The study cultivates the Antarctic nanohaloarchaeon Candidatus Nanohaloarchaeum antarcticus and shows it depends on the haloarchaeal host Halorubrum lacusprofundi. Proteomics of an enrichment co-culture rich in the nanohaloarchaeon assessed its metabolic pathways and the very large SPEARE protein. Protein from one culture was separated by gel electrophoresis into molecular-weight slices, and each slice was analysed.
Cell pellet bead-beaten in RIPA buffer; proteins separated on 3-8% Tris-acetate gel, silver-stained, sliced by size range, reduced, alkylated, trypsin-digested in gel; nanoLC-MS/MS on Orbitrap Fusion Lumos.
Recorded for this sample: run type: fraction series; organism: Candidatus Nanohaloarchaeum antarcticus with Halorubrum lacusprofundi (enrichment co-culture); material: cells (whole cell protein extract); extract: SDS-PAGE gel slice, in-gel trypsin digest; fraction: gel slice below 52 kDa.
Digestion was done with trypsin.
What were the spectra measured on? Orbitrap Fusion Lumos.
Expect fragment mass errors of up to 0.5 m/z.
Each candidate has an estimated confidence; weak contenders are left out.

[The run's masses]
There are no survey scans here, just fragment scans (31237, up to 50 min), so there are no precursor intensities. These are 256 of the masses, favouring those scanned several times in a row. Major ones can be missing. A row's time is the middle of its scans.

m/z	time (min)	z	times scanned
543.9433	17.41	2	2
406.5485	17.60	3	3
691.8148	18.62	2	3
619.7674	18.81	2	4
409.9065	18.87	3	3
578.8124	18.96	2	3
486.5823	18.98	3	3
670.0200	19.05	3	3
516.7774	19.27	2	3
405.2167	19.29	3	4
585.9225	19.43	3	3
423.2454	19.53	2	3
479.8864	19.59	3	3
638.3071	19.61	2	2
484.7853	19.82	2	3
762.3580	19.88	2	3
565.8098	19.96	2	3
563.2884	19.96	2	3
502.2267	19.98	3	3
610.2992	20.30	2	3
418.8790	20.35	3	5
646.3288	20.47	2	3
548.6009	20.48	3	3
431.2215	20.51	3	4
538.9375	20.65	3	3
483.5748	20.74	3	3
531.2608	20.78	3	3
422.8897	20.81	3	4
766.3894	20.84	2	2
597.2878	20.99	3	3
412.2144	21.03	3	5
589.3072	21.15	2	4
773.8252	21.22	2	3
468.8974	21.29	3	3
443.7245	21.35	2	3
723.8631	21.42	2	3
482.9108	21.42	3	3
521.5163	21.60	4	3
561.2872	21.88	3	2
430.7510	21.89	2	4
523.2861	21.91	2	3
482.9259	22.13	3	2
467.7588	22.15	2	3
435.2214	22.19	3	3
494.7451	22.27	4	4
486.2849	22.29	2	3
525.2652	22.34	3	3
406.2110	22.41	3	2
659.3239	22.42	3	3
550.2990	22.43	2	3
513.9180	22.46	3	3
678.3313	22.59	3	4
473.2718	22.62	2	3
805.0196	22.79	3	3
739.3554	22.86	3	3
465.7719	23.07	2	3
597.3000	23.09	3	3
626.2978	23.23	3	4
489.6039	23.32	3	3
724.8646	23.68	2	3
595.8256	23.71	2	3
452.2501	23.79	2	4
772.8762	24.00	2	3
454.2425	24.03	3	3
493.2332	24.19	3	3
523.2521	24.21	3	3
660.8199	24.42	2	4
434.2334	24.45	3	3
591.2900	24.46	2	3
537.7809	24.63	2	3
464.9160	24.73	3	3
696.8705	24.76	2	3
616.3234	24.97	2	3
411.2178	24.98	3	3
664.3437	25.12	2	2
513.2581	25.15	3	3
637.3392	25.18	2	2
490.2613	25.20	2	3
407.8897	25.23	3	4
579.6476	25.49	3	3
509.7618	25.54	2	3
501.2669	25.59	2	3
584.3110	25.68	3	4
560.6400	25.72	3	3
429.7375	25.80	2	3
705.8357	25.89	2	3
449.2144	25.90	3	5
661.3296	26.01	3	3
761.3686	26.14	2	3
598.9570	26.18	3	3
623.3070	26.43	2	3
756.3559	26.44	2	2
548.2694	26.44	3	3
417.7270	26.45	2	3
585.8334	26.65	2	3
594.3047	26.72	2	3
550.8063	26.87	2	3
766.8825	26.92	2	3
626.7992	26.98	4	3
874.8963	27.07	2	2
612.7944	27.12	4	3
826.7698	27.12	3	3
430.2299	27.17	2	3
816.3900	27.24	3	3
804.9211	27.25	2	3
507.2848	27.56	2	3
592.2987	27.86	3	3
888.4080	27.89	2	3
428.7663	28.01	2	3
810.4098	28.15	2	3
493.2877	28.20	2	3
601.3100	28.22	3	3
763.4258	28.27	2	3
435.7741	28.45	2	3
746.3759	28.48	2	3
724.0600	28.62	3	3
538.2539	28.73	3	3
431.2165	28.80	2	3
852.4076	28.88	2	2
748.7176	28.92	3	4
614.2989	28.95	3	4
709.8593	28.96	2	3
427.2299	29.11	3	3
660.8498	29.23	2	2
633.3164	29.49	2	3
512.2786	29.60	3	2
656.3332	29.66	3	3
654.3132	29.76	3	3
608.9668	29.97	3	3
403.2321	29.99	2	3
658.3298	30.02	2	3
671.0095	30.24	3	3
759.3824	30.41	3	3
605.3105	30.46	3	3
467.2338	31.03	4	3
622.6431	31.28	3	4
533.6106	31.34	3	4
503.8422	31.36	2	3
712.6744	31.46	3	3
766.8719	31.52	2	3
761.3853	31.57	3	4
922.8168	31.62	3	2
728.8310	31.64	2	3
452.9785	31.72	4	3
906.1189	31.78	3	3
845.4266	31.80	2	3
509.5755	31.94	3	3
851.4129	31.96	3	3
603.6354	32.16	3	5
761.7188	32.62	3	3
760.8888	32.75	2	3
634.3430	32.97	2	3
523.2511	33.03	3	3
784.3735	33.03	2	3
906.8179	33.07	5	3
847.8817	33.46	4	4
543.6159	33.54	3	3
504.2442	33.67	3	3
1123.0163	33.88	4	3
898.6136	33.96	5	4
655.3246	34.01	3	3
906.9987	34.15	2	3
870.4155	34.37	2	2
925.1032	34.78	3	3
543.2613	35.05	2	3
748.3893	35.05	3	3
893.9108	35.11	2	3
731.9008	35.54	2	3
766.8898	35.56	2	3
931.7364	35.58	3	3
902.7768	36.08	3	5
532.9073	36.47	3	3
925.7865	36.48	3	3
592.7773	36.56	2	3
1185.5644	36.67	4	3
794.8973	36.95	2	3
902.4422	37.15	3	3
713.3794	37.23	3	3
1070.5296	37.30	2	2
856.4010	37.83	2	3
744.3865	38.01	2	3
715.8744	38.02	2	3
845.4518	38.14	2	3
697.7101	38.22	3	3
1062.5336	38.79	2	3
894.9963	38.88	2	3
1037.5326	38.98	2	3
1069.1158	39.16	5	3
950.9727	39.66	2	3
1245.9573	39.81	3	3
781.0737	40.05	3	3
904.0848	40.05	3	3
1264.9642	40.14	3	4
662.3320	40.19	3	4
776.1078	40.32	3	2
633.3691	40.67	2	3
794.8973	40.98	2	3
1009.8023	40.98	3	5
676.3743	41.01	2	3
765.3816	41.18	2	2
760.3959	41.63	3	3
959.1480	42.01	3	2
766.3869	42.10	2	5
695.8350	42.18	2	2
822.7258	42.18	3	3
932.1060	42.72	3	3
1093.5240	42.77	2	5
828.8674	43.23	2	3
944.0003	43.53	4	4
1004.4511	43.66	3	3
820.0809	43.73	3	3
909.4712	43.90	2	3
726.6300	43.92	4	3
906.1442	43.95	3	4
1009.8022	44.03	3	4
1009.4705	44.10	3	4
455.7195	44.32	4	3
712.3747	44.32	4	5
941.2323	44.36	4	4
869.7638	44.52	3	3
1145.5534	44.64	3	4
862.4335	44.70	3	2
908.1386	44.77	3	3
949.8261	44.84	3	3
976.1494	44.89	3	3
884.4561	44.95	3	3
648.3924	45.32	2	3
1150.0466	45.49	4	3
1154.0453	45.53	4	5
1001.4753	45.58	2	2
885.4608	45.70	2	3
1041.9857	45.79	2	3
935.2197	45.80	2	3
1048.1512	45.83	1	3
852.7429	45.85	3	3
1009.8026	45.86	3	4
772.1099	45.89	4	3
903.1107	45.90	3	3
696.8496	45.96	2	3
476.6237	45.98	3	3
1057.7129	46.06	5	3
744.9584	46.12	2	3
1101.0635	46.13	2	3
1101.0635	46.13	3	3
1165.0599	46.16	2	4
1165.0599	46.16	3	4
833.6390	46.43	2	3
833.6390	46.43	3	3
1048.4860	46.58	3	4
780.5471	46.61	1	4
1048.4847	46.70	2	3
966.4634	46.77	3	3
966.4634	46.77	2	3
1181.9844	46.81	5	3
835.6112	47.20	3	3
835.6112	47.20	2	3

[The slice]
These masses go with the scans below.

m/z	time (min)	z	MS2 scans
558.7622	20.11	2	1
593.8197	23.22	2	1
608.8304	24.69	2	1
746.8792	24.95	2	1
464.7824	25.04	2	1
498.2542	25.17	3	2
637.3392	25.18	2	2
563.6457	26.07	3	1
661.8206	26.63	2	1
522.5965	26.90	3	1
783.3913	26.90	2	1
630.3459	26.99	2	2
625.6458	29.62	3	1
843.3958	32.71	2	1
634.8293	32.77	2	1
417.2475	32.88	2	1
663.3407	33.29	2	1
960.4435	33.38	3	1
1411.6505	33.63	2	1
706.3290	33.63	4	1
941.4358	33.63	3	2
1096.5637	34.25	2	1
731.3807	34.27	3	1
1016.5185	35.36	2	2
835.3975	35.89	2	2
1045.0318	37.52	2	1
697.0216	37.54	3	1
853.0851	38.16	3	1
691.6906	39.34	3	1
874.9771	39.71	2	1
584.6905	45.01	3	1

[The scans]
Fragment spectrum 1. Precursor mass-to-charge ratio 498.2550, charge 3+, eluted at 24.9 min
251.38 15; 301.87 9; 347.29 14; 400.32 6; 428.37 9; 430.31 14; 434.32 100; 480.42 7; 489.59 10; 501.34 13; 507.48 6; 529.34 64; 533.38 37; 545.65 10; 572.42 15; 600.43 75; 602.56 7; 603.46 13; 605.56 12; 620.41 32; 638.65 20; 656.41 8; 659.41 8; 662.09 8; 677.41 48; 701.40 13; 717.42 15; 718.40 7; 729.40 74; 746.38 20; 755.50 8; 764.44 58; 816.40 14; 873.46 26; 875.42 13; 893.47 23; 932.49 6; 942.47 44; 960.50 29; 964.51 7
Hits:
#1 RSWVAESGSVSATR - confident
Explained peaks: {"y3": 347.29, "b8-H2O 2+": 428.37, "b3": 430.31, "y4": 434.32, "a4": 501.34, "b4": 529.34, "y5": 533.38, "a5": 572.42, "b5": 600.43, "y6": 620.41, "y7-H2O": 659.41, "y7": 677.41, "a6": 701.40, "b6": 729.40, "y8": 764.44, "b7": 816.40, "b8": 873.46, "y9": 893.47, "a9": 932.49, "b9-H2O": 942.47, "b9": 960.50, "y10": 964.51}

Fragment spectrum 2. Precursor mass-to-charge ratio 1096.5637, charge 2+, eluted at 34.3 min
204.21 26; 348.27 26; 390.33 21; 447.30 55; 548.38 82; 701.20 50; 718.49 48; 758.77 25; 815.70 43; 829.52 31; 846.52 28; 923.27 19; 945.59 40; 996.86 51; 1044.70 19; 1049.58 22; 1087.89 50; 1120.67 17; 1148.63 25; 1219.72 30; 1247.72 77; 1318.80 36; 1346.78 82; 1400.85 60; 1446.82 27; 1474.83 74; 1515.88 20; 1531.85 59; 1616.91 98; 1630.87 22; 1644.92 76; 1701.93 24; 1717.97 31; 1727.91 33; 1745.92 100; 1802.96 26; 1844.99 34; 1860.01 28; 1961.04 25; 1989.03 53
Hits:
#1 SIFVDDDTRVVVQGITGGEGK - confident
Explained peaks: {"y2": 204.21, "b3": 348.27, "y4": 390.33, "y5 or b4": 447.30, "y6": 548.38, "y14 2+": 701.20, "y8": 718.49, "y15 2+": 758.77, "y9-NH3": 829.52, "y9": 846.52, "y18 2+": 923.27, "y10": 945.59, "y19 2+": 996.86, "y11": 1044.70, "b9": 1049.58, "precursor-H2O 2+": 1087.89, "a10": 1120.67, "b10": 1148.63, "a11": 1219.72, "b11": 1247.72, "b12": 1346.78, "y14": 1400.85, "a13": 1446.82, "b13": 1474.83, "y15": 1515.88, "b14": 1531.85, "y16": 1630.87, "b15": 1644.92, "b16-H2O or y17-H2O": 1727.91, "y17": 1745.92, "b17": 1802.96, "y18": 1844.99, "b18": 1860.01, "a19": 1961.04, "b19": 1989.03}

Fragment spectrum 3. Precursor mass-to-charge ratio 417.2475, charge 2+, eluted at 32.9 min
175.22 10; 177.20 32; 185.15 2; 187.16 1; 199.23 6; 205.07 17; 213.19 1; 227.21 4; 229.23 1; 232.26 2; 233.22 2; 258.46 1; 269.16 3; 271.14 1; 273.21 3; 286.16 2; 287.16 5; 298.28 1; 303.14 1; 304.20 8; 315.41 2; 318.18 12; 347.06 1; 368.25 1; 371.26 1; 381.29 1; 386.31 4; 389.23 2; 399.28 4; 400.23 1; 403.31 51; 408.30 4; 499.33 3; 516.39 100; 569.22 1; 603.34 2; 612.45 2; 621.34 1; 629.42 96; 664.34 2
Hits:
#1 GFLLVER - confident
Explained peaks: {"y1": 175.22, "a2": 177.20, "b2": 205.07, "y2-NH3": 287.16, "y2": 304.20, "y5 2+": 315.41, "b3": 318.18, "y3-NH3": 386.31, "y3": 403.31, "precursor-H2O 2+": 408.30, "y4-NH3": 499.33, "y4": 516.39, "y5-NH3": 612.45, "y5": 629.42}

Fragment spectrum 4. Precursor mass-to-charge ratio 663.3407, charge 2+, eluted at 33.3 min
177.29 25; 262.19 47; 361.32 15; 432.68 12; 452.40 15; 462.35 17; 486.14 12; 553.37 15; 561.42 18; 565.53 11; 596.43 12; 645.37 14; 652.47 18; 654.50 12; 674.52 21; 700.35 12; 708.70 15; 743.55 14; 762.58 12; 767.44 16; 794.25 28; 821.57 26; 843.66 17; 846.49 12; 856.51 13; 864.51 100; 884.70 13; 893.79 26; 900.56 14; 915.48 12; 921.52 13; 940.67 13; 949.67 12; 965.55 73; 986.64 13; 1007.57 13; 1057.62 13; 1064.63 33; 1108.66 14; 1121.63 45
Hits:
#1 [Carbamidomethyl]-FGVTPDVTTFGK - probable
Explained peaks: {"a1": 177.29, "b2": 262.19, "b3": 361.32, "y4": 452.40, "b4": 462.35, "y5": 553.37, "y11 2+": 561.42, "y6": 652.47, "precursor-H2O 2+": 654.50, "b6": 674.52, "y7": 767.44, "y8-H2O or a8": 846.49, "b8-H2O": 856.51, "y8": 864.51, "y9": 965.55, "y10": 1064.63, "y11": 1121.63}

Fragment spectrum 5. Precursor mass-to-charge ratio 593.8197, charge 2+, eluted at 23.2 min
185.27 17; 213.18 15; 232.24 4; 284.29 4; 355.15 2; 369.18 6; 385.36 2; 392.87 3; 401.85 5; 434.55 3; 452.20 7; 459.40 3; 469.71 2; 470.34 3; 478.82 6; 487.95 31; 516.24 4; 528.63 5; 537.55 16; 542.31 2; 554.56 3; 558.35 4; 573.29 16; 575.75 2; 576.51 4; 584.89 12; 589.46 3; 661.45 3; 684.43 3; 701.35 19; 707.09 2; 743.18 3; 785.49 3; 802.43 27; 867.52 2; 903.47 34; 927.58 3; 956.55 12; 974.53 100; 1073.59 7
Hits:
#1 IVATTQGFHGR - confident
Explained peaks: {"a2": 185.27, "b2": 213.18, "y2": 232.24, "b3": 284.29, "y3": 369.18, "b4": 385.36, "y7 2+": 401.85, "y8 2+": 452.20, "y9 2+": 487.95, "y4": 516.24, "y10 2+": 537.55, "y5": 573.29, "precursor-H2O 2+": 584.89, "y6-NH3": 684.43, "y6": 701.35, "y7-NH3": 785.49, "y7": 802.43, "y8": 903.47, "a9": 927.58, "y9-H2O": 956.55, "y9": 974.53, "y10": 1073.59}

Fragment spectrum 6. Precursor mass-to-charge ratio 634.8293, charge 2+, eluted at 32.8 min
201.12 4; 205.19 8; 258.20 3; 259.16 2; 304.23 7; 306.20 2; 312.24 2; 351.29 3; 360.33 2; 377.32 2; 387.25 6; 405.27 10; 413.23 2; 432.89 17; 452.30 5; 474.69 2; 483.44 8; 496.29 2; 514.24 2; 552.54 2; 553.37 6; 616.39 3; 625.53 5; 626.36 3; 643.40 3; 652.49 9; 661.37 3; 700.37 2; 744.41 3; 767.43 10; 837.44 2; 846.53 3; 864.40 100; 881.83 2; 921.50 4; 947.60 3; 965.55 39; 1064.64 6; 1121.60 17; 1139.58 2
Against scan 4, this peptide measures about 57.02 Da lighter. Recurring here: scan 4's y4, y5, y6, y7, y8, y9, y10 and y11. Shifted by that mass: scan 4's b2 to 205.19, b3 to 304.23, b4 to 405.27.
Hits:
#1 FGVTPDVTTFGK - confident
Explained peaks: {"b2": 205.19, "b3": 304.23, "y3": 351.29, "a4": 377.32, "b4-H2O": 387.25, "b4": 405.27, "y8 2+": 432.89, "y4": 452.30, "y9 2+": 483.44, "y5": 553.37, "y6": 652.49, "y7": 767.43, "y8-H2O": 846.53, "y8": 864.40, "y9-H2O": 947.60, "y9": 965.55, "y10": 1064.64, "y11": 1121.60}

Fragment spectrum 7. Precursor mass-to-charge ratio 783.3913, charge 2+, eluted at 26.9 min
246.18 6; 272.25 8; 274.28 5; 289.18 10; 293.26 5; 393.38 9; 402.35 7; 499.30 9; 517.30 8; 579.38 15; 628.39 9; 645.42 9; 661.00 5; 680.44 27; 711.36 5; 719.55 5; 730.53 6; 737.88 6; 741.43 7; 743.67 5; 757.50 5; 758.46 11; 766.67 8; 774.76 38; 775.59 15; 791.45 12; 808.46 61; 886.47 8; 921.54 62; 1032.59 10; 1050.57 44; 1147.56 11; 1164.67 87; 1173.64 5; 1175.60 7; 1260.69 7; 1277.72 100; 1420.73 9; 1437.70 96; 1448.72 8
Hits:
#1 KC[Carbamidomethyl]LNEIQTGEFAR - confident
Explained peaks: {"y2": 246.18, "b2-NH3": 272.25, "b2": 289.18, "y3": 393.38, "b3": 402.35, "b4-NH3": 499.30, "y5": 579.38, "b5-NH3": 628.39, "b5": 645.42, "b11 2+": 661.00, "y6": 680.44, "y12 2+": 719.55, "a6": 730.53, "b6-NH3": 741.43, "b6": 758.46, "precursor-H2O 2+": 774.76, "y7-NH3": 791.45, "y7": 808.46, "b7": 886.47, "y8": 921.54, "y9-H2O": 1032.59, "y9": 1050.57, "y10-NH3": 1147.56, "y10": 1164.67, "b10": 1173.64, "y11-NH3": 1260.69, "y11": 1277.72, "y12-NH3": 1420.73, "y12": 1437.70}

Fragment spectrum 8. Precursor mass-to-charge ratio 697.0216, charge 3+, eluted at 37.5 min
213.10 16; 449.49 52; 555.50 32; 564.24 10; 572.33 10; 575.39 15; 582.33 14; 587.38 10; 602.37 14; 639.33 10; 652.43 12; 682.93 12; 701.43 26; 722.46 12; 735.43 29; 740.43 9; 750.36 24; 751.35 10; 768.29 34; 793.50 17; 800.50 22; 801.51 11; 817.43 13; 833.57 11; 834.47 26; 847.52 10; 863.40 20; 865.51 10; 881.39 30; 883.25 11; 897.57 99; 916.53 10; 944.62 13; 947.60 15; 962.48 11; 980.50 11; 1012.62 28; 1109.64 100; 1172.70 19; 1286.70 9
Hits:
#1 SFM[Oxidation]EAGELVPDPVVNEIVK - confident
Explained peaks: {"y8 2+": 449.49, "y10 2+": 555.50, "b5-H2O": 564.24, "b5": 582.33, "y5": 602.37, "b6": 639.33, "y12-H2O 2+": 652.43, "y6": 701.43, "b14-H2O 2+": 735.43, "b7-H2O": 750.36, "b7-H2O isotope": 751.35, "b7": 768.29, "y7": 800.50, "b8-H2O": 863.40, "b8": 881.39, "y8": 897.57, "b9-H2O": 962.48, "b9": 980.50, "y9": 1012.62, "y10": 1109.64}

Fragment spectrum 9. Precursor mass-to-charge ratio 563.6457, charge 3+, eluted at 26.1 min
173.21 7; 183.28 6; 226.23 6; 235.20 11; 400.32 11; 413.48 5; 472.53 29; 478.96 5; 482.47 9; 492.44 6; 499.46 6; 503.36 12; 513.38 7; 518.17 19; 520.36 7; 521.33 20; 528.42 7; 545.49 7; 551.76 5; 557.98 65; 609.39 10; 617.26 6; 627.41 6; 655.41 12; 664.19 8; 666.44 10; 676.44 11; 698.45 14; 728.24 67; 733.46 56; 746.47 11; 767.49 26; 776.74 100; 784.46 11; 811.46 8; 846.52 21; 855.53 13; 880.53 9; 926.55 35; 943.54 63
Hits:
#1 HPGATGPKPIGYLPQR - confident
Explained peaks: {"b2": 235.20, "y3": 400.32, "b9-H2O 2+": 413.48, "y8 2+": 472.53, "b10 2+": 478.96, "b6-H2O": 503.36, "y4": 513.38, "y15 3+": 518.17, "b6": 521.33, "precursor-H2O 3+": 557.98, "y12 2+": 664.19, "y5": 676.44, "y14 2+": 728.24, "y6": 733.46, "b8": 746.47, "y15-H2O 2+": 767.49, "y15 2+": 776.74, "y7": 846.52, "y8-NH3": 926.55, "y8": 943.54}

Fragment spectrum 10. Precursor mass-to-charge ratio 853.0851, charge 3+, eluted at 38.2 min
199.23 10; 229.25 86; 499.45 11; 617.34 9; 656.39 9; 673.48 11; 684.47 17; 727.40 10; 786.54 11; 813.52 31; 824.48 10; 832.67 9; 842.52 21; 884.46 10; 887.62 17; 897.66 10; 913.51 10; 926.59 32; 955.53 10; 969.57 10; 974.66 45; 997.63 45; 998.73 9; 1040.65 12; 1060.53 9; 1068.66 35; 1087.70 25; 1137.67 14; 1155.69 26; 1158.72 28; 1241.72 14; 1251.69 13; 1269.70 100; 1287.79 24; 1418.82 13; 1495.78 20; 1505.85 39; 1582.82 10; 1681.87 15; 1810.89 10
Hits:
#1 IRGELDELAASNPESVENADAFPL - confident
Explained peaks: {"y2": 229.25, "b9 2+": 499.45, "a6": 656.39, "b6": 684.47, "b7": 813.52, "b16-H2O 2+": 832.67, "b8": 926.59, "a9": 969.57, "b9": 997.63, "a10": 1040.65, "b10": 1068.66, "b11-H2O": 1137.67, "b11": 1155.69, "a12": 1241.72, "b12-H2O": 1251.69, "b12": 1269.70, "b14": 1495.78, "b15": 1582.82, "b16": 1681.87, "b17": 1810.89}

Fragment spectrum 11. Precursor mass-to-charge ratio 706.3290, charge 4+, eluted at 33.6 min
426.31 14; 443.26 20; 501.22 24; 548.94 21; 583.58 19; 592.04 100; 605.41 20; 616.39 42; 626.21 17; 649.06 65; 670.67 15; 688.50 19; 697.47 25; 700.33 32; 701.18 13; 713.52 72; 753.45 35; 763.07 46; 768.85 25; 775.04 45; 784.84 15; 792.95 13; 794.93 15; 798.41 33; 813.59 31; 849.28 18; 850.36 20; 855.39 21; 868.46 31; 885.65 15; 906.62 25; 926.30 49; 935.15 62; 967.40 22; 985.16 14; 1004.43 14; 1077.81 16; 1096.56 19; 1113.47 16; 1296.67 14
Hits:
#1 GGEWAPAEGVGDATVESLEVDHPESGAR - confident
Explained peaks: {"b5": 501.22, "y10 2+": 548.94, "y11 2+": 605.41, "y6": 616.39, "y12 2+": 649.06, "y13 2+": 713.52, "y7": 753.45, "y14 2+": 763.07, "y23 3+": 775.04, "b8": 798.41, "y15 2+": 813.59, "y16 2+": 849.28, "y8-H2O": 850.36, "b9": 855.39, "y8": 868.46, "y17 2+": 906.62, "y18 2+": 935.15, "y9": 967.40, "y21 2+": 1077.81, "y10": 1096.56, "y22 2+": 1113.47, "y12": 1296.67}

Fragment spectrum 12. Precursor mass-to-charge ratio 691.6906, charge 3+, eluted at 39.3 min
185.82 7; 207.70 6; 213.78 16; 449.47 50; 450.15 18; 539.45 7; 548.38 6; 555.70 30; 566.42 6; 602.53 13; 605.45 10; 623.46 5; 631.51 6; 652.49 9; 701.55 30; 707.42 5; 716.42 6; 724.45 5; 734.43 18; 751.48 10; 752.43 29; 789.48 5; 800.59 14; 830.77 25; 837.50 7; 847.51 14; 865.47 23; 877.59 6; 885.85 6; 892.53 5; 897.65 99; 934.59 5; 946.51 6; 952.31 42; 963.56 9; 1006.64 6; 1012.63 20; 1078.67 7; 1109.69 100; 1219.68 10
Relative to scan 8, this peptide measures about 15.99 Da lighter. The peaks in common include scan 8's y5, y6, y7, y8, y8 2+, y9, y10 and y10 2+. Moved by the same mass: scan 8's b5 to 566.42, b6 to 623.46, b7 to 752.43, b8 to 865.47.
Hits:
#1 SFMEAGELVPDPVVNEIVK - confident
Explained peaks: {"y8 2+": 449.47, "b5-H2O": 548.38, "y10 2+": 555.70, "b5": 566.42, "y5": 602.53, "b6": 623.46, "y12-H2O 2+": 652.49, "y6": 701.55, "a7": 724.45, "b7-H2O": 734.43, "b7": 752.43, "y7": 800.59, "a8": 837.50, "b8-H2O": 847.51, "b8": 865.47, "y8": 897.65, "b9-H2O": 946.51, "y9": 1012.63, "y10": 1109.69}

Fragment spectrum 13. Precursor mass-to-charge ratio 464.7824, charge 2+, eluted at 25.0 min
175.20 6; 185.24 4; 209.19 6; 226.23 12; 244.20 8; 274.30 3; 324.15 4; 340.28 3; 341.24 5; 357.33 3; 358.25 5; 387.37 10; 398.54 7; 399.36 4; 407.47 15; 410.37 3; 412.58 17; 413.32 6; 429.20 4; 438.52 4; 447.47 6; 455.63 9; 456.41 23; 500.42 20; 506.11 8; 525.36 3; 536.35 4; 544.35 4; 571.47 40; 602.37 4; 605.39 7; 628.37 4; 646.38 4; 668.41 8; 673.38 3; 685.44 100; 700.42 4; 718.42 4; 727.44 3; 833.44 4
Hits:
#1 DKNALLVR - confident
Explained peaks: {"y1": 175.20, "b2-H2O": 226.23, "b2": 244.20, "y2": 274.30, "b3-H2O": 340.28, "b3-NH3": 341.24, "b3": 358.25, "y3": 387.37, "y7 2+": 407.47, "b4": 429.20, "precursor-H2O 2+": 455.63, "y4": 500.42, "b5-NH3": 525.36, "y5": 571.47, "y6-NH3": 668.41, "y6": 685.44}

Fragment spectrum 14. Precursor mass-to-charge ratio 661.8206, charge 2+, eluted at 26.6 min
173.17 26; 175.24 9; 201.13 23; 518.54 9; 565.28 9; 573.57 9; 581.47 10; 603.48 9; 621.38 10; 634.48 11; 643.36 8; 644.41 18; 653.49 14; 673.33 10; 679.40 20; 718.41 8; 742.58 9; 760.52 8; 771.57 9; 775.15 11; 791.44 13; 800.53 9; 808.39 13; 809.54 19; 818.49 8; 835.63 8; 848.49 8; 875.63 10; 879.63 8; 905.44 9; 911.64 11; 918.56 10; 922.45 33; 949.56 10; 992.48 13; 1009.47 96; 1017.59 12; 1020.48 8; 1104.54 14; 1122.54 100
Hits:
#1 TVLSNENQFDR - confident
Explained peaks: {"a2": 173.17, "y1": 175.24, "b2": 201.13, "y4": 565.28, "b6": 644.41, "y5": 679.40, "y6": 808.39, "y7-NH3": 905.44, "y7": 922.45, "y8-NH3": 992.48, "y8": 1009.47, "y9-H2O": 1104.54, "y9": 1122.54}

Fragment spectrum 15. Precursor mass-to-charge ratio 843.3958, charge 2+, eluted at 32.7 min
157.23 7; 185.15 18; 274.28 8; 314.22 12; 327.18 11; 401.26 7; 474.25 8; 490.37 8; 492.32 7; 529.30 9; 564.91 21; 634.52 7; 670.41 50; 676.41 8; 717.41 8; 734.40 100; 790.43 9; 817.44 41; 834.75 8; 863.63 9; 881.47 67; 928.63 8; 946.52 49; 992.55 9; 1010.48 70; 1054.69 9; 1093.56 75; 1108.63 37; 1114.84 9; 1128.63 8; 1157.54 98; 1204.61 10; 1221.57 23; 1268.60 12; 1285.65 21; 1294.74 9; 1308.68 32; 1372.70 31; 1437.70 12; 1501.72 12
Hits:
#1 LAESQFEFPM[Oxidation]SEVR - confident
Explained peaks: {"b2": 185.15, "y2": 274.28, "b3": 314.22, "b4": 401.26, "y4": 490.37, "b5": 529.30, "y10-H2O 2+": 634.52, "b6": 676.41, "y6-NH3": 717.41, "y6": 734.40, "precursor-H2O 2+": 834.75, "y7": 881.47, "y8-H2O": 992.55, "y8": 1010.48, "y9": 1157.54, "y10-NH3": 1268.60, "y10": 1285.65, "y11": 1372.70, "y12": 1501.72}

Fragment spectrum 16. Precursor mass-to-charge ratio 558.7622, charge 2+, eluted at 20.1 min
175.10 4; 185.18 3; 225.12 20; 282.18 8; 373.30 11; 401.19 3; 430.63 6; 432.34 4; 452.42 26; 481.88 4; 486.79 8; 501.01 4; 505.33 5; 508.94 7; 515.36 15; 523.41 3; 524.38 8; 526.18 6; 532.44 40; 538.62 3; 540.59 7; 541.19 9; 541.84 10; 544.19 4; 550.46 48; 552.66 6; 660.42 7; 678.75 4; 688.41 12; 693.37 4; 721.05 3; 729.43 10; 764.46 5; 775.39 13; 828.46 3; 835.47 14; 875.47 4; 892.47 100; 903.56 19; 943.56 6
Hits:
#1 SHGFEQAGQR - confident
Explained peaks: {"y1": 175.10, "b2": 225.12, "b3": 282.18, "a4": 401.19, "y9 2+": 515.36, "y6": 688.41, "a7": 729.43, "y7": 835.47, "y8-NH3": 875.47, "y8": 892.47}

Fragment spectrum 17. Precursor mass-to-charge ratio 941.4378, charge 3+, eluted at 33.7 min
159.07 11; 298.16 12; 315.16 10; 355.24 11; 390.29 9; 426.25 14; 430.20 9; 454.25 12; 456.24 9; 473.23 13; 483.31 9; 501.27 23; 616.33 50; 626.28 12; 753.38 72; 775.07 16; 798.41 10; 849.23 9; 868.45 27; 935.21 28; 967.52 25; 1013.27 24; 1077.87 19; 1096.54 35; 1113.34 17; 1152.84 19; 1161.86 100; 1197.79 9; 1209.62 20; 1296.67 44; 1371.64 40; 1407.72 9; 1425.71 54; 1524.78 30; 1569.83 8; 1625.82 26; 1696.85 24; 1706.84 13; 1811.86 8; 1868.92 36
Same neutral mass as scan 11, in a different charge state and at about the same time. Shared peaks include that scan's y9, y10, y12, y16 2+, y18 2+, y21 2+, y22 2+ and y23 3+.
Hits:
#1 GGEWAPAEGVGDATVESLEVDHPESGAR - confident
Explained peaks: {"immonium W": 159.07, "y4": 390.29, "b4": 430.20, "a5": 473.23, "b5-H2O": 483.31, "b5": 501.27, "y6": 616.33, "y7": 753.38, "y23 3+": 775.07, "b8": 798.41, "y16 2+": 849.23, "y8": 868.45, "y18 2+": 935.21, "y9": 967.52, "y20 2+": 1013.27, "y21 2+": 1077.87, "y10": 1096.54, "y22 2+": 1113.34, "b23 2+ or y23-H2O 2+": 1152.84, "y23 2+": 1161.86, "y11": 1209.62, "y12": 1296.67, "y13-H2O": 1407.72, "y13": 1425.71, "y14": 1524.78, "y15": 1625.82, "y16": 1696.85, "y17": 1811.86, "y18": 1868.92}

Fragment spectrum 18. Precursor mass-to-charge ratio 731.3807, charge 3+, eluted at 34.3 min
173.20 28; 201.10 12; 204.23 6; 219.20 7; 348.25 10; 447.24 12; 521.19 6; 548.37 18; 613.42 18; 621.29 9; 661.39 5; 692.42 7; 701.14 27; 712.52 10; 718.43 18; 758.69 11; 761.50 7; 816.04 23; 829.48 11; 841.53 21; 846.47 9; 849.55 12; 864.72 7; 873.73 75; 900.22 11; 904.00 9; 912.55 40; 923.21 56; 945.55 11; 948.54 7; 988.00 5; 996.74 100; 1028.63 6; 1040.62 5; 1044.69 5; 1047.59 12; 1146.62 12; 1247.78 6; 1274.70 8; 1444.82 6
Same neutral mass as scan 2, at another charge and at about the same time. Recurring here: that scan's y8, y9, y10, y11, y14 2+, y15 2+, y18 2+ and y19 2+.
Hits:
#1 SIFVDDDTRVVVQGITGGEGK - confident
Explained peaks: {"a2": 173.20, "b2": 201.10, "y2": 204.23, "b3": 348.25, "y5": 447.24, "y6": 548.37, "y7": 661.39, "y14 2+": 701.14, "y8": 718.43, "y15 2+": 758.69, "y16 2+": 816.04, "y9-NH3": 829.48, "y9": 846.47, "b16 2+ or y17 2+": 873.73, "y18 2+": 923.21, "y10": 945.55, "y19 2+": 996.74, "y11": 1044.69, "b11": 1247.78}

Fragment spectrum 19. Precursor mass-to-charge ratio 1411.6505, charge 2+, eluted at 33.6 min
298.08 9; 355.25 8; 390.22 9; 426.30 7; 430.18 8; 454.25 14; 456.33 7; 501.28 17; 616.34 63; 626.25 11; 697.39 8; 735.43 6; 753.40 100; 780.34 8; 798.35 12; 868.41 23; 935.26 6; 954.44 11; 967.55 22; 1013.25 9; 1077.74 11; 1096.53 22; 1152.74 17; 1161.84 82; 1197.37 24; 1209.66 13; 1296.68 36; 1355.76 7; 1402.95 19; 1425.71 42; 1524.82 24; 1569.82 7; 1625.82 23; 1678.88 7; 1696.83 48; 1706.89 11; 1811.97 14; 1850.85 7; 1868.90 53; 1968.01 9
The same neutral mass as scan 11, in a different charge state and at about the same time. Shared peaks include scan 11's y6, y7, y8, y9, y10, y12, y18 2+ and y21 2+.
Hits:
#1 GGEWAPAEGVGDATVESLEVDHPESGAR - confident
Explained peaks: {"y4": 390.22, "b4": 430.18, "b5": 501.28, "y6": 616.34, "y7-H2O": 735.43, "y7": 753.40, "b8-H2O": 780.34, "b8": 798.35, "y8": 868.41, "y18 2+": 935.26, "b10": 954.44, "y9": 967.55, "y20 2+": 1013.25, "y21 2+": 1077.74, "y10": 1096.53, "b23 2+ or y23-H2O 2+": 1152.74, "y23 2+": 1161.84, "y24 2+ or b13": 1197.37, "y11": 1209.66, "y12": 1296.68, "precursor-H2O 2+": 1402.95, "y13": 1425.71, "y14": 1524.82, "y15": 1625.82, "y16-H2O": 1678.88, "y16": 1696.83, "y17": 1811.97, "y18-H2O": 1850.85, "y18": 1868.90, "y19": 1968.01}

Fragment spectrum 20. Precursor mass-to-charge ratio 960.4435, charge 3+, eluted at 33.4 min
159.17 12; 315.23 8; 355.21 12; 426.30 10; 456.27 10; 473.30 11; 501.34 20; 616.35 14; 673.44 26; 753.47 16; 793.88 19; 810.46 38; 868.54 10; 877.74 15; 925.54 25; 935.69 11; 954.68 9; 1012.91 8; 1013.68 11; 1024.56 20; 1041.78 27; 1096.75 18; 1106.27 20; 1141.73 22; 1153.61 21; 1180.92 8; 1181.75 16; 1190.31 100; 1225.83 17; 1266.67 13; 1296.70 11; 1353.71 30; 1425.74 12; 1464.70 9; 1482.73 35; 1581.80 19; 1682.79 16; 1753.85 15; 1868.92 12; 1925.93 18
Hits:
#1 GGEWAPAEGVGDATVESLEVDH[Carbamidomethyl]PESGAR - possible
#2 GGEWAPAEGVGDATVESLEVD[Carbamidomethyl]HPESGAR - unlikely
#3 GGEWAPAEGVGDATVESLEVDHPE[Carbamidomethyl]SGAR - unlikely
The site of the modification is ambiguous.
Explained peaks, assuming the first: {"immonium W": 159.17, "a5": 473.30, "b5 or y5-H2O": 501.34, "y6": 616.35, "y23 3+": 793.88, "y7": 810.46, "y16-H2O 2+": 868.54, "y16 2+": 877.74, "y8": 925.54, "y19 2+": 1012.91, "y9": 1024.56, "y20 2+": 1041.78, "y21 2+": 1106.27, "y22 2+": 1141.73, "y10": 1153.61, "b23 2+ or y23-H2O 2+": 1180.92, "y23 2+": 1190.31, "y24 2+": 1225.83, "y11": 1266.67, "y12": 1353.71, "y13-H2O": 1464.70, "y13": 1482.73, "y14": 1581.80, "y15": 1682.79, "y16": 1753.85, "y17": 1868.92, "y18": 1925.93}

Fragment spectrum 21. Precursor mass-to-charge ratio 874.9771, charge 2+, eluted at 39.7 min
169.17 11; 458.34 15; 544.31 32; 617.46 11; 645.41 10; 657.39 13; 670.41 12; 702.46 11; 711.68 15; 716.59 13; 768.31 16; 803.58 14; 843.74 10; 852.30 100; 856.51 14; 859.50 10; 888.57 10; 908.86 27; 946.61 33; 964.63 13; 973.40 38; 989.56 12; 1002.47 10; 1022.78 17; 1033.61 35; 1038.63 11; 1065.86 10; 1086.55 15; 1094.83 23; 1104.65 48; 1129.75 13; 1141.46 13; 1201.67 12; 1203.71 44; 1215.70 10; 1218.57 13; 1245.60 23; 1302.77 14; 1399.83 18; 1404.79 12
Hits:
#1 YDAPIVGSPFTIELVK - possible
Explained peaks: {"y6": 702.46, "b7": 716.59, "y8": 946.61, "y9": 1033.61, "y12": 1302.77, "y13": 1399.83}

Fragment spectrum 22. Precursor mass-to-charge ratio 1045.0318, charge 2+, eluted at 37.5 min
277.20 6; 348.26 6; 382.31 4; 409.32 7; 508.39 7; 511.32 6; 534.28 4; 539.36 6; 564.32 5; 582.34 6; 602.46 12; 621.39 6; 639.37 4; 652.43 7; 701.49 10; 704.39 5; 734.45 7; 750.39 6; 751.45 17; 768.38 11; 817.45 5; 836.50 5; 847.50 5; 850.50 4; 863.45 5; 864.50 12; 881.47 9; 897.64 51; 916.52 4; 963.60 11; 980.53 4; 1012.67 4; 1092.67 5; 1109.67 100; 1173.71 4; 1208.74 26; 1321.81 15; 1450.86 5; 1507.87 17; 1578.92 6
The same neutral mass as scan 8, at another charge and at about the same time. The peaks in common include scan 8's b7, b8, b9, y5, y6, y8, y9 and y10.
Hits:
#1 SFM[Oxidation]EAGELVPDPVVNEIVK - confident
Explained peaks: {"b3": 382.31, "b4": 511.32, "b5-H2O": 564.32, "b5": 582.34, "y5": 602.46, "b6-H2O": 621.39, "b6": 639.37, "y12-H2O 2+": 652.43, "y6": 701.49, "b7-H2O": 750.39, "b7": 768.38, "b8-H2O": 863.45, "b8-NH3": 864.50, "b8": 881.47, "y8": 897.64, "b9": 980.53, "y9": 1012.67, "y10-NH3": 1092.67, "y10": 1109.67, "y11": 1208.74, "y12": 1321.81, "y13": 1450.86, "y14": 1507.87, "y15": 1578.92}

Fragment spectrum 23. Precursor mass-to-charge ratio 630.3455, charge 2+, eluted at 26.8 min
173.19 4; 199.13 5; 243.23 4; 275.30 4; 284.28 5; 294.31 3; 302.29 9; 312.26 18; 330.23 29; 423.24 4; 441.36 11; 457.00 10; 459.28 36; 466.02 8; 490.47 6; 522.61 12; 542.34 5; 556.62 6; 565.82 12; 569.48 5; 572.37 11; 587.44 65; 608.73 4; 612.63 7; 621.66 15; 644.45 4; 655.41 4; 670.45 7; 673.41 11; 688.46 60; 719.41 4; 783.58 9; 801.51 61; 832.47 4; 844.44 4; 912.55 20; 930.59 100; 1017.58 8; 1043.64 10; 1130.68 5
Hits:
#1 [Acetyl]-SSIELTPSQKK - confident
Explained peaks: {"b2-H2O": 199.13, "y2": 275.30, "y5 2+": 294.31, "a3": 302.29, "b3-H2O": 312.26, "b3": 330.23, "b4-H2O": 441.36, "y8-H2O 2+": 457.00, "b4": 459.28, "y8 2+": 466.02, "y4": 490.47, "y9 2+": 522.61, "y10 2+": 565.82, "y5-H2O": 569.48, "b5": 572.37, "y5": 587.44, "precursor-H2O 2+": 621.66, "b6-H2O": 655.41, "y6-H2O": 670.45, "b6": 673.41, "y6": 688.46, "y7-H2O": 783.58, "y7": 801.51, "y8-H2O": 912.55, "y8": 930.59, "y9": 1043.64, "y10": 1130.68}

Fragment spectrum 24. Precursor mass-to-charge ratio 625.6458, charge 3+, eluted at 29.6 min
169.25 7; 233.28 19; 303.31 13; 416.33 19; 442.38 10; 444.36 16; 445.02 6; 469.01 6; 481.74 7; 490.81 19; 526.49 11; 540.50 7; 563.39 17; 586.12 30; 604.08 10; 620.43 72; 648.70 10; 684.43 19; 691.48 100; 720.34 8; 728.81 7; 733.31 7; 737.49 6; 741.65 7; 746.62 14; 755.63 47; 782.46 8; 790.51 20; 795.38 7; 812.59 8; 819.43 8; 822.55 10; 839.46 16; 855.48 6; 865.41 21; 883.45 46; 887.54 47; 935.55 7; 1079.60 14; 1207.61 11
Hits:
#1 TTYC[Carbamidomethyl]LGMSEFLRALGR - unlikely
Explained peaks: {"y4": 416.33, "y8 2+": 481.74, "y13-H2O 2+": 746.62, "y13 2+": 755.63, "b14 2+": 822.55, "y15 2+": 887.54}

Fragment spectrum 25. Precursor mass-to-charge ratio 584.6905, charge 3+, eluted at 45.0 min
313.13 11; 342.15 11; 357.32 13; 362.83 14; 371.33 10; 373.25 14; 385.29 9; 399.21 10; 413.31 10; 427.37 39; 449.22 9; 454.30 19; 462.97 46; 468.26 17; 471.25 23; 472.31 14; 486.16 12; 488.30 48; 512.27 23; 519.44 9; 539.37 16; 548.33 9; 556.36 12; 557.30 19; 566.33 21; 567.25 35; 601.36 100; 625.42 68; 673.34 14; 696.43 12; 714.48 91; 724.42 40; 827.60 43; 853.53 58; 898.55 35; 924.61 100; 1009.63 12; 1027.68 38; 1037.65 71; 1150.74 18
Hits:
#1 RGQIGLVEALLLDVVR via the M+1 peak - confident
Explained peaks: {"b6 2+": 313.13, "b3": 342.15, "b7 2+": 362.83, "y3": 373.25, "b8 2+": 427.37, "b9 2+": 462.97, "y4-NH3": 471.25, "y4": 488.30, "b5": 512.27, "b10 2+": 519.44, "y5": 601.36, "b6": 625.42, "y6": 714.48, "b7": 724.42, "y7": 827.60, "b8": 853.53, "y8": 898.55, "b9": 924.61, "y9-H2O or a10": 1009.63, "y9": 1027.68, "b10": 1037.65, "b11": 1150.74}

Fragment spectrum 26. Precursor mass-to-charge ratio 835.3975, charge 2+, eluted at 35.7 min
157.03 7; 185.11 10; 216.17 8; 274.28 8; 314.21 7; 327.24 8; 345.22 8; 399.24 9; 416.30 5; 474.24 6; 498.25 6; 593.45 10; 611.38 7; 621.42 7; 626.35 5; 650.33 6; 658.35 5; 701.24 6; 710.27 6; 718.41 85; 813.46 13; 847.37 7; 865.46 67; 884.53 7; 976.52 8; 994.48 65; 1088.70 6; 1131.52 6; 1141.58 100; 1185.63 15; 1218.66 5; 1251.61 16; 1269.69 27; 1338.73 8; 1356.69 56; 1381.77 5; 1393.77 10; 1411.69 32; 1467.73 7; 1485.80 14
Against scan 15, the neutral mass is about 16.00 Da lighter. Recurring here: that scan's b2, b3 and y2. Shifted by that mass: that scan's y6 to 718.41, y7 to 865.46, y8 to 994.48, y9 to 1141.58, y10 to 1269.69.
Hits:
#1 LAESQFEFPMSEVR - confident
Explained peaks: {"b2": 185.11, "y2": 274.28, "b3": 314.21, "y5": 621.42, "y10-H2O 2+": 626.35, "b6-H2O": 658.35, "y6-NH3": 701.24, "y6": 718.41, "y7-H2O": 847.37, "y7": 865.46, "y8-H2O": 976.52, "y8": 994.48, "y9": 1141.58, "y10-H2O": 1251.61, "y10": 1269.69, "y11-H2O": 1338.73, "y11": 1356.69, "y12": 1485.80}

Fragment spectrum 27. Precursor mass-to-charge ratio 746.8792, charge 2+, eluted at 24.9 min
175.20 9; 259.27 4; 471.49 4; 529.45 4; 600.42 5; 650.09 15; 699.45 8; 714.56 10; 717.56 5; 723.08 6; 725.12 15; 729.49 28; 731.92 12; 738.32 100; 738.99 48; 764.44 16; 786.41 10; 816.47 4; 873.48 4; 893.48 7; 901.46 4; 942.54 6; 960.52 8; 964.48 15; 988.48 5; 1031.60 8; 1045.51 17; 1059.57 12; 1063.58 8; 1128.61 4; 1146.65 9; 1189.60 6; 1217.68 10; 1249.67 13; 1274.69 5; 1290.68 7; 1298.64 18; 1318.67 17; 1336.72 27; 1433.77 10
Same neutral mass as scan 1, at another charge and at about the same time. Recurring here: scan 1's b5, b6, b7, b8, b9, y8, y9 and y10.
Hits:
#1 RSWVAESGSVSATR - confident
Explained peaks: {"y1": 175.20, "y2-NH3": 259.27, "b4": 529.45, "b5": 600.42, "b6": 729.49, "precursor-H2O 2+": 738.32, "y8": 764.44, "b7": 816.47, "b8": 873.48, "y9": 893.48, "b9-H2O": 942.54, "b9": 960.52, "y10": 964.48, "a10": 1031.60, "y11-H2O": 1045.51, "b10": 1059.57, "y11": 1063.58, "b11-H2O": 1128.61, "b11": 1146.65, "a12": 1189.60, "b12": 1217.68, "y12": 1249.67, "a13": 1290.68, "b13": 1318.67, "y13": 1336.72}

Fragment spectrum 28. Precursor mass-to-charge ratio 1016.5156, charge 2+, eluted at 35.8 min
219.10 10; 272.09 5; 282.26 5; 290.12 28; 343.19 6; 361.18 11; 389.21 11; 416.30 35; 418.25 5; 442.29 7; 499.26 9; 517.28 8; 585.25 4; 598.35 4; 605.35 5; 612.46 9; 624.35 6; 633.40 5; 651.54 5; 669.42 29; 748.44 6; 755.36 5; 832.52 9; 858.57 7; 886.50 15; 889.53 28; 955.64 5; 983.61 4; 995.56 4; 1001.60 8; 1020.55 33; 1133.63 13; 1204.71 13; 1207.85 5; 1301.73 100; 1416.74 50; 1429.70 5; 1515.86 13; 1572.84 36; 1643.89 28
Hits:
#1 SMAVAGVDPAIMGYGPVPATK - confident
Explained peaks: {"b2": 219.10, "b3-H2O": 272.09, "b3": 290.12, "a4": 361.18, "b4": 389.21, "y4": 416.30, "b5-H2O": 442.29, "b6-H2O": 499.26, "b6": 517.28, "b7-H2O": 598.35, "y6": 612.46, "y7": 669.42, "y8": 832.52, "y9": 889.53, "b11-NH3": 995.56, "y10": 1020.55, "y11": 1133.63, "y12": 1204.71, "y13": 1301.73, "y14": 1416.74, "y15": 1515.86, "y16": 1572.84, "y17": 1643.89}

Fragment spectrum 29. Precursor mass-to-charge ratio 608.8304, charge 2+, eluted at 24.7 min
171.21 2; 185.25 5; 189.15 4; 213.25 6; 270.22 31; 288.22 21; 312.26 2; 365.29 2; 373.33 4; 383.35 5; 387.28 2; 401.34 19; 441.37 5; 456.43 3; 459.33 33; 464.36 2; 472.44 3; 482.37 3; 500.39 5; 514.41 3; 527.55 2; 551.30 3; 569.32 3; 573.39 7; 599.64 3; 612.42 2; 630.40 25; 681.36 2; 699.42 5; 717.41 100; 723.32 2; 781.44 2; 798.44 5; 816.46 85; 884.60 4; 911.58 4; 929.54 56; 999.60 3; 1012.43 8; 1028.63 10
Hits:
#1 STVLVSGNPGTGK - confident
Explained peaks: {"b2-H2O": 171.21, "b2": 189.15, "b3-H2O": 270.22, "b3": 288.22, "a4": 373.33, "b4-H2O": 383.35, "b4": 401.34, "y5-H2O": 441.37, "y5": 459.33, "a5": 472.44, "b5-H2O": 482.37, "b5": 500.39, "b6-H2O": 569.32, "y6": 573.39, "y7-H2O": 612.42, "y7": 630.40, "y8-H2O": 699.42, "y8": 717.41, "y9-H2O": 798.44, "y9": 816.46, "a10": 884.60, "y10-H2O": 911.58, "y10": 929.54, "y11": 1028.63}

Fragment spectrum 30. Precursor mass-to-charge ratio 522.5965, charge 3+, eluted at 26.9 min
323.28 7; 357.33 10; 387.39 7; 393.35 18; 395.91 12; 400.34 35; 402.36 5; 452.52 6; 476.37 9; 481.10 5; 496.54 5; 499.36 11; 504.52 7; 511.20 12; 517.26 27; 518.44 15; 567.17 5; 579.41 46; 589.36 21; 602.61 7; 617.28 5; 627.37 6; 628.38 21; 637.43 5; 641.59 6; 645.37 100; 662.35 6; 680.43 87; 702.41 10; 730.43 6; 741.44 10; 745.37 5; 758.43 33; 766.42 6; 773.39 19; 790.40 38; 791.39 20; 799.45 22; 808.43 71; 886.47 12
The same neutral mass as scan 7, at another charge and at about the same time. Recurring here: that scan's b3, b5, b6, b7, y3, y5, y6 and y7.
Hits:
#1 KC[Carbamidomethyl]LNEIQTGEFAR - confident
Explained peaks: {"b5 2+": 323.28, "y3": 393.35, "y7-H2O 2+": 395.91, "b3": 402.36, "b4-NH3": 499.36, "y5": 579.41, "b5-H2O": 627.37, "b5-NH3": 628.38, "b5": 645.37, "y6-H2O": 662.35, "y6": 680.43, "b6-NH3": 741.44, "b6": 758.43, "y7": 808.43, "b7": 886.47}

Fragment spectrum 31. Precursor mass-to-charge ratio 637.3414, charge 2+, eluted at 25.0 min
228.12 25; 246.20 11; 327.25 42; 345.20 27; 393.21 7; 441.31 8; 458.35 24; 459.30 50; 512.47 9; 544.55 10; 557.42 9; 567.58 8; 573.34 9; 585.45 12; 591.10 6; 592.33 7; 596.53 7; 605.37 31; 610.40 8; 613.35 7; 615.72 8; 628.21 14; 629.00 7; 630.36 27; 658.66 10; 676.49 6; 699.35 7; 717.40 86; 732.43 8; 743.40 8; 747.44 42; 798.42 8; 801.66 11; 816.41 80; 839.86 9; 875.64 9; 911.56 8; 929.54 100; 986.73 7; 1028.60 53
Relative to scan 29, the neutral mass is about 57.02 Da heavier. Shared peaks include scan 29's y5, y6, y7, y8, y9, y10 and y11. Moved by the same mass: scan 29's b2 to 246.20, b3 to 345.20, b4 to 458.35, b5 to 557.42.
Hits:
#1 [Carbamidomethyl]-STVLVSGNPGTGK - likely
Explained peaks: {"b2-H2O": 228.12, "b2": 246.20, "b3-H2O": 327.25, "b3": 345.20, "y5-H2O or b4-NH3": 441.31, "b4": 458.35, "y5": 459.30, "b5": 557.42, "y6": 573.34, "y7-NH3": 613.35, "precursor-H2O 2+": 628.21, "y7": 630.36, "y8-H2O": 699.35, "y8": 717.40, "b8-NH3 or y9-H2O": 798.42, "y9": 816.41, "y10-H2O": 911.56, "y10": 929.54, "y11": 1028.60}

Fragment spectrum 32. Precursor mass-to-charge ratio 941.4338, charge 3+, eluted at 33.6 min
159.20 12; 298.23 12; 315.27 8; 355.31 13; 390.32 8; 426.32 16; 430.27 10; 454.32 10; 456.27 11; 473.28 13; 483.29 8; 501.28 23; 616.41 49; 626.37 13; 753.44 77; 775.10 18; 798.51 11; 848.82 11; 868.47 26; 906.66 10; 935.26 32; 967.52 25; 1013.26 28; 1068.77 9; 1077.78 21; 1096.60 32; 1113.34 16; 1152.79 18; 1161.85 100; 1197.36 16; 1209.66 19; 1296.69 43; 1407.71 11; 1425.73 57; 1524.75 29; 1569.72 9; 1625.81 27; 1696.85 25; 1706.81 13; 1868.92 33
The same neutral mass as scan 19, at another charge and at about the same time. Shared peaks include scan 19's y14, y15, y16, y18, y18 2+, y20 2+, y21 2+ and y23 2+.
Hits:
#1 GGEWAPAEGVGDATVESLEVDHPESGAR - confident
Explained peaks: {"immonium W": 159.20, "y4": 390.32, "b4": 430.27, "a5": 473.28, "b5-H2O": 483.29, "b5": 501.28, "y6": 616.41, "y7": 753.44, "y23 3+": 775.10, "y16 2+": 848.82, "y8": 868.47, "y17 2+": 906.66, "y18 2+": 935.26, "y9": 967.52, "y20 2+": 1013.26, "y21-H2O 2+": 1068.77, "y21 2+": 1077.78, "y10": 1096.60, "y22 2+": 1113.34, "b23 2+ or y23-H2O 2+": 1152.79, "y23 2+": 1161.85, "y24 2+": 1197.36, "y11": 1209.66, "y12": 1296.69, "y13-H2O": 1407.71, "y13": 1425.73, "y14": 1524.75, "y15": 1625.81, "y16": 1696.85, "y18": 1868.92}

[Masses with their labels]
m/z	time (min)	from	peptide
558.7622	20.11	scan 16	SHGFEQAGQR
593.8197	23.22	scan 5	IVATTQGFHGR
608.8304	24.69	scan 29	STVLVSGNPGTGK
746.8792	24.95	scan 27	RSWVAESGSVSATR
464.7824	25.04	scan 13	DKNALLVR
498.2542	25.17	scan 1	RSWVAESGSVSATR
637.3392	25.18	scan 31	[Carbamidomethyl]-STVLVSGNPGTGK (uncertain)
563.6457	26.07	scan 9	HPGATGPKPIGYLPQR
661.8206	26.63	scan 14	TVLSNENQFDR
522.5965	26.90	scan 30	KC[Carbamidomethyl]LNEIQTGEFAR
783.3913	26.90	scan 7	KC[Carbamidomethyl]LNEIQTGEFAR
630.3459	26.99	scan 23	[Acetyl]-SSIELTPSQKK
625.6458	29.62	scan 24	TTYC[Carbamidomethyl]LGMSEFLRALGR (only a guess)
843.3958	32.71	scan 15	LAESQFEFPM[Oxidation]SEVR
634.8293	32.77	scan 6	FGVTPDVTTFGK
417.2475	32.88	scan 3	GFLLVER
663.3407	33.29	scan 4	[Carbamidomethyl]-FGVTPDVTTFGK
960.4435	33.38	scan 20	GGEWAPAEGVGDATVESLEVDH[Carbamidomethyl]PESGAR (only a guess)
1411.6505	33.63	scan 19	GGEWAPAEGVGDATVESLEVDHPESGAR
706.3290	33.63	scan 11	GGEWAPAEGVGDATVESLEVDHPESGAR
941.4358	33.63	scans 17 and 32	GGEWAPAEGVGDATVESLEVDHPESGAR
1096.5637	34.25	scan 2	SIFVDDDTRVVVQGITGGEGK
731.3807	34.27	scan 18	SIFVDDDTRVVVQGITGGEGK
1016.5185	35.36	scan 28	SMAVAGVDPAIMGYGPVPATK
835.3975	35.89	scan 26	LAESQFEFPMSEVR
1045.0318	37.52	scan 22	SFM[Oxidation]EAGELVPDPVVNEIVK
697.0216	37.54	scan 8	SFM[Oxidation]EAGELVPDPVVNEIVK
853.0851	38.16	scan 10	IRGELDELAASNPESVENADAFPL
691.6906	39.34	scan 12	SFMEAGELVPDPVVNEIVK
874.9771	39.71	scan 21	YDAPIVGSPFTIELVK (uncertain)
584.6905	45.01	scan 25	RGQIGLVEALLLDVVR via the M+1 peak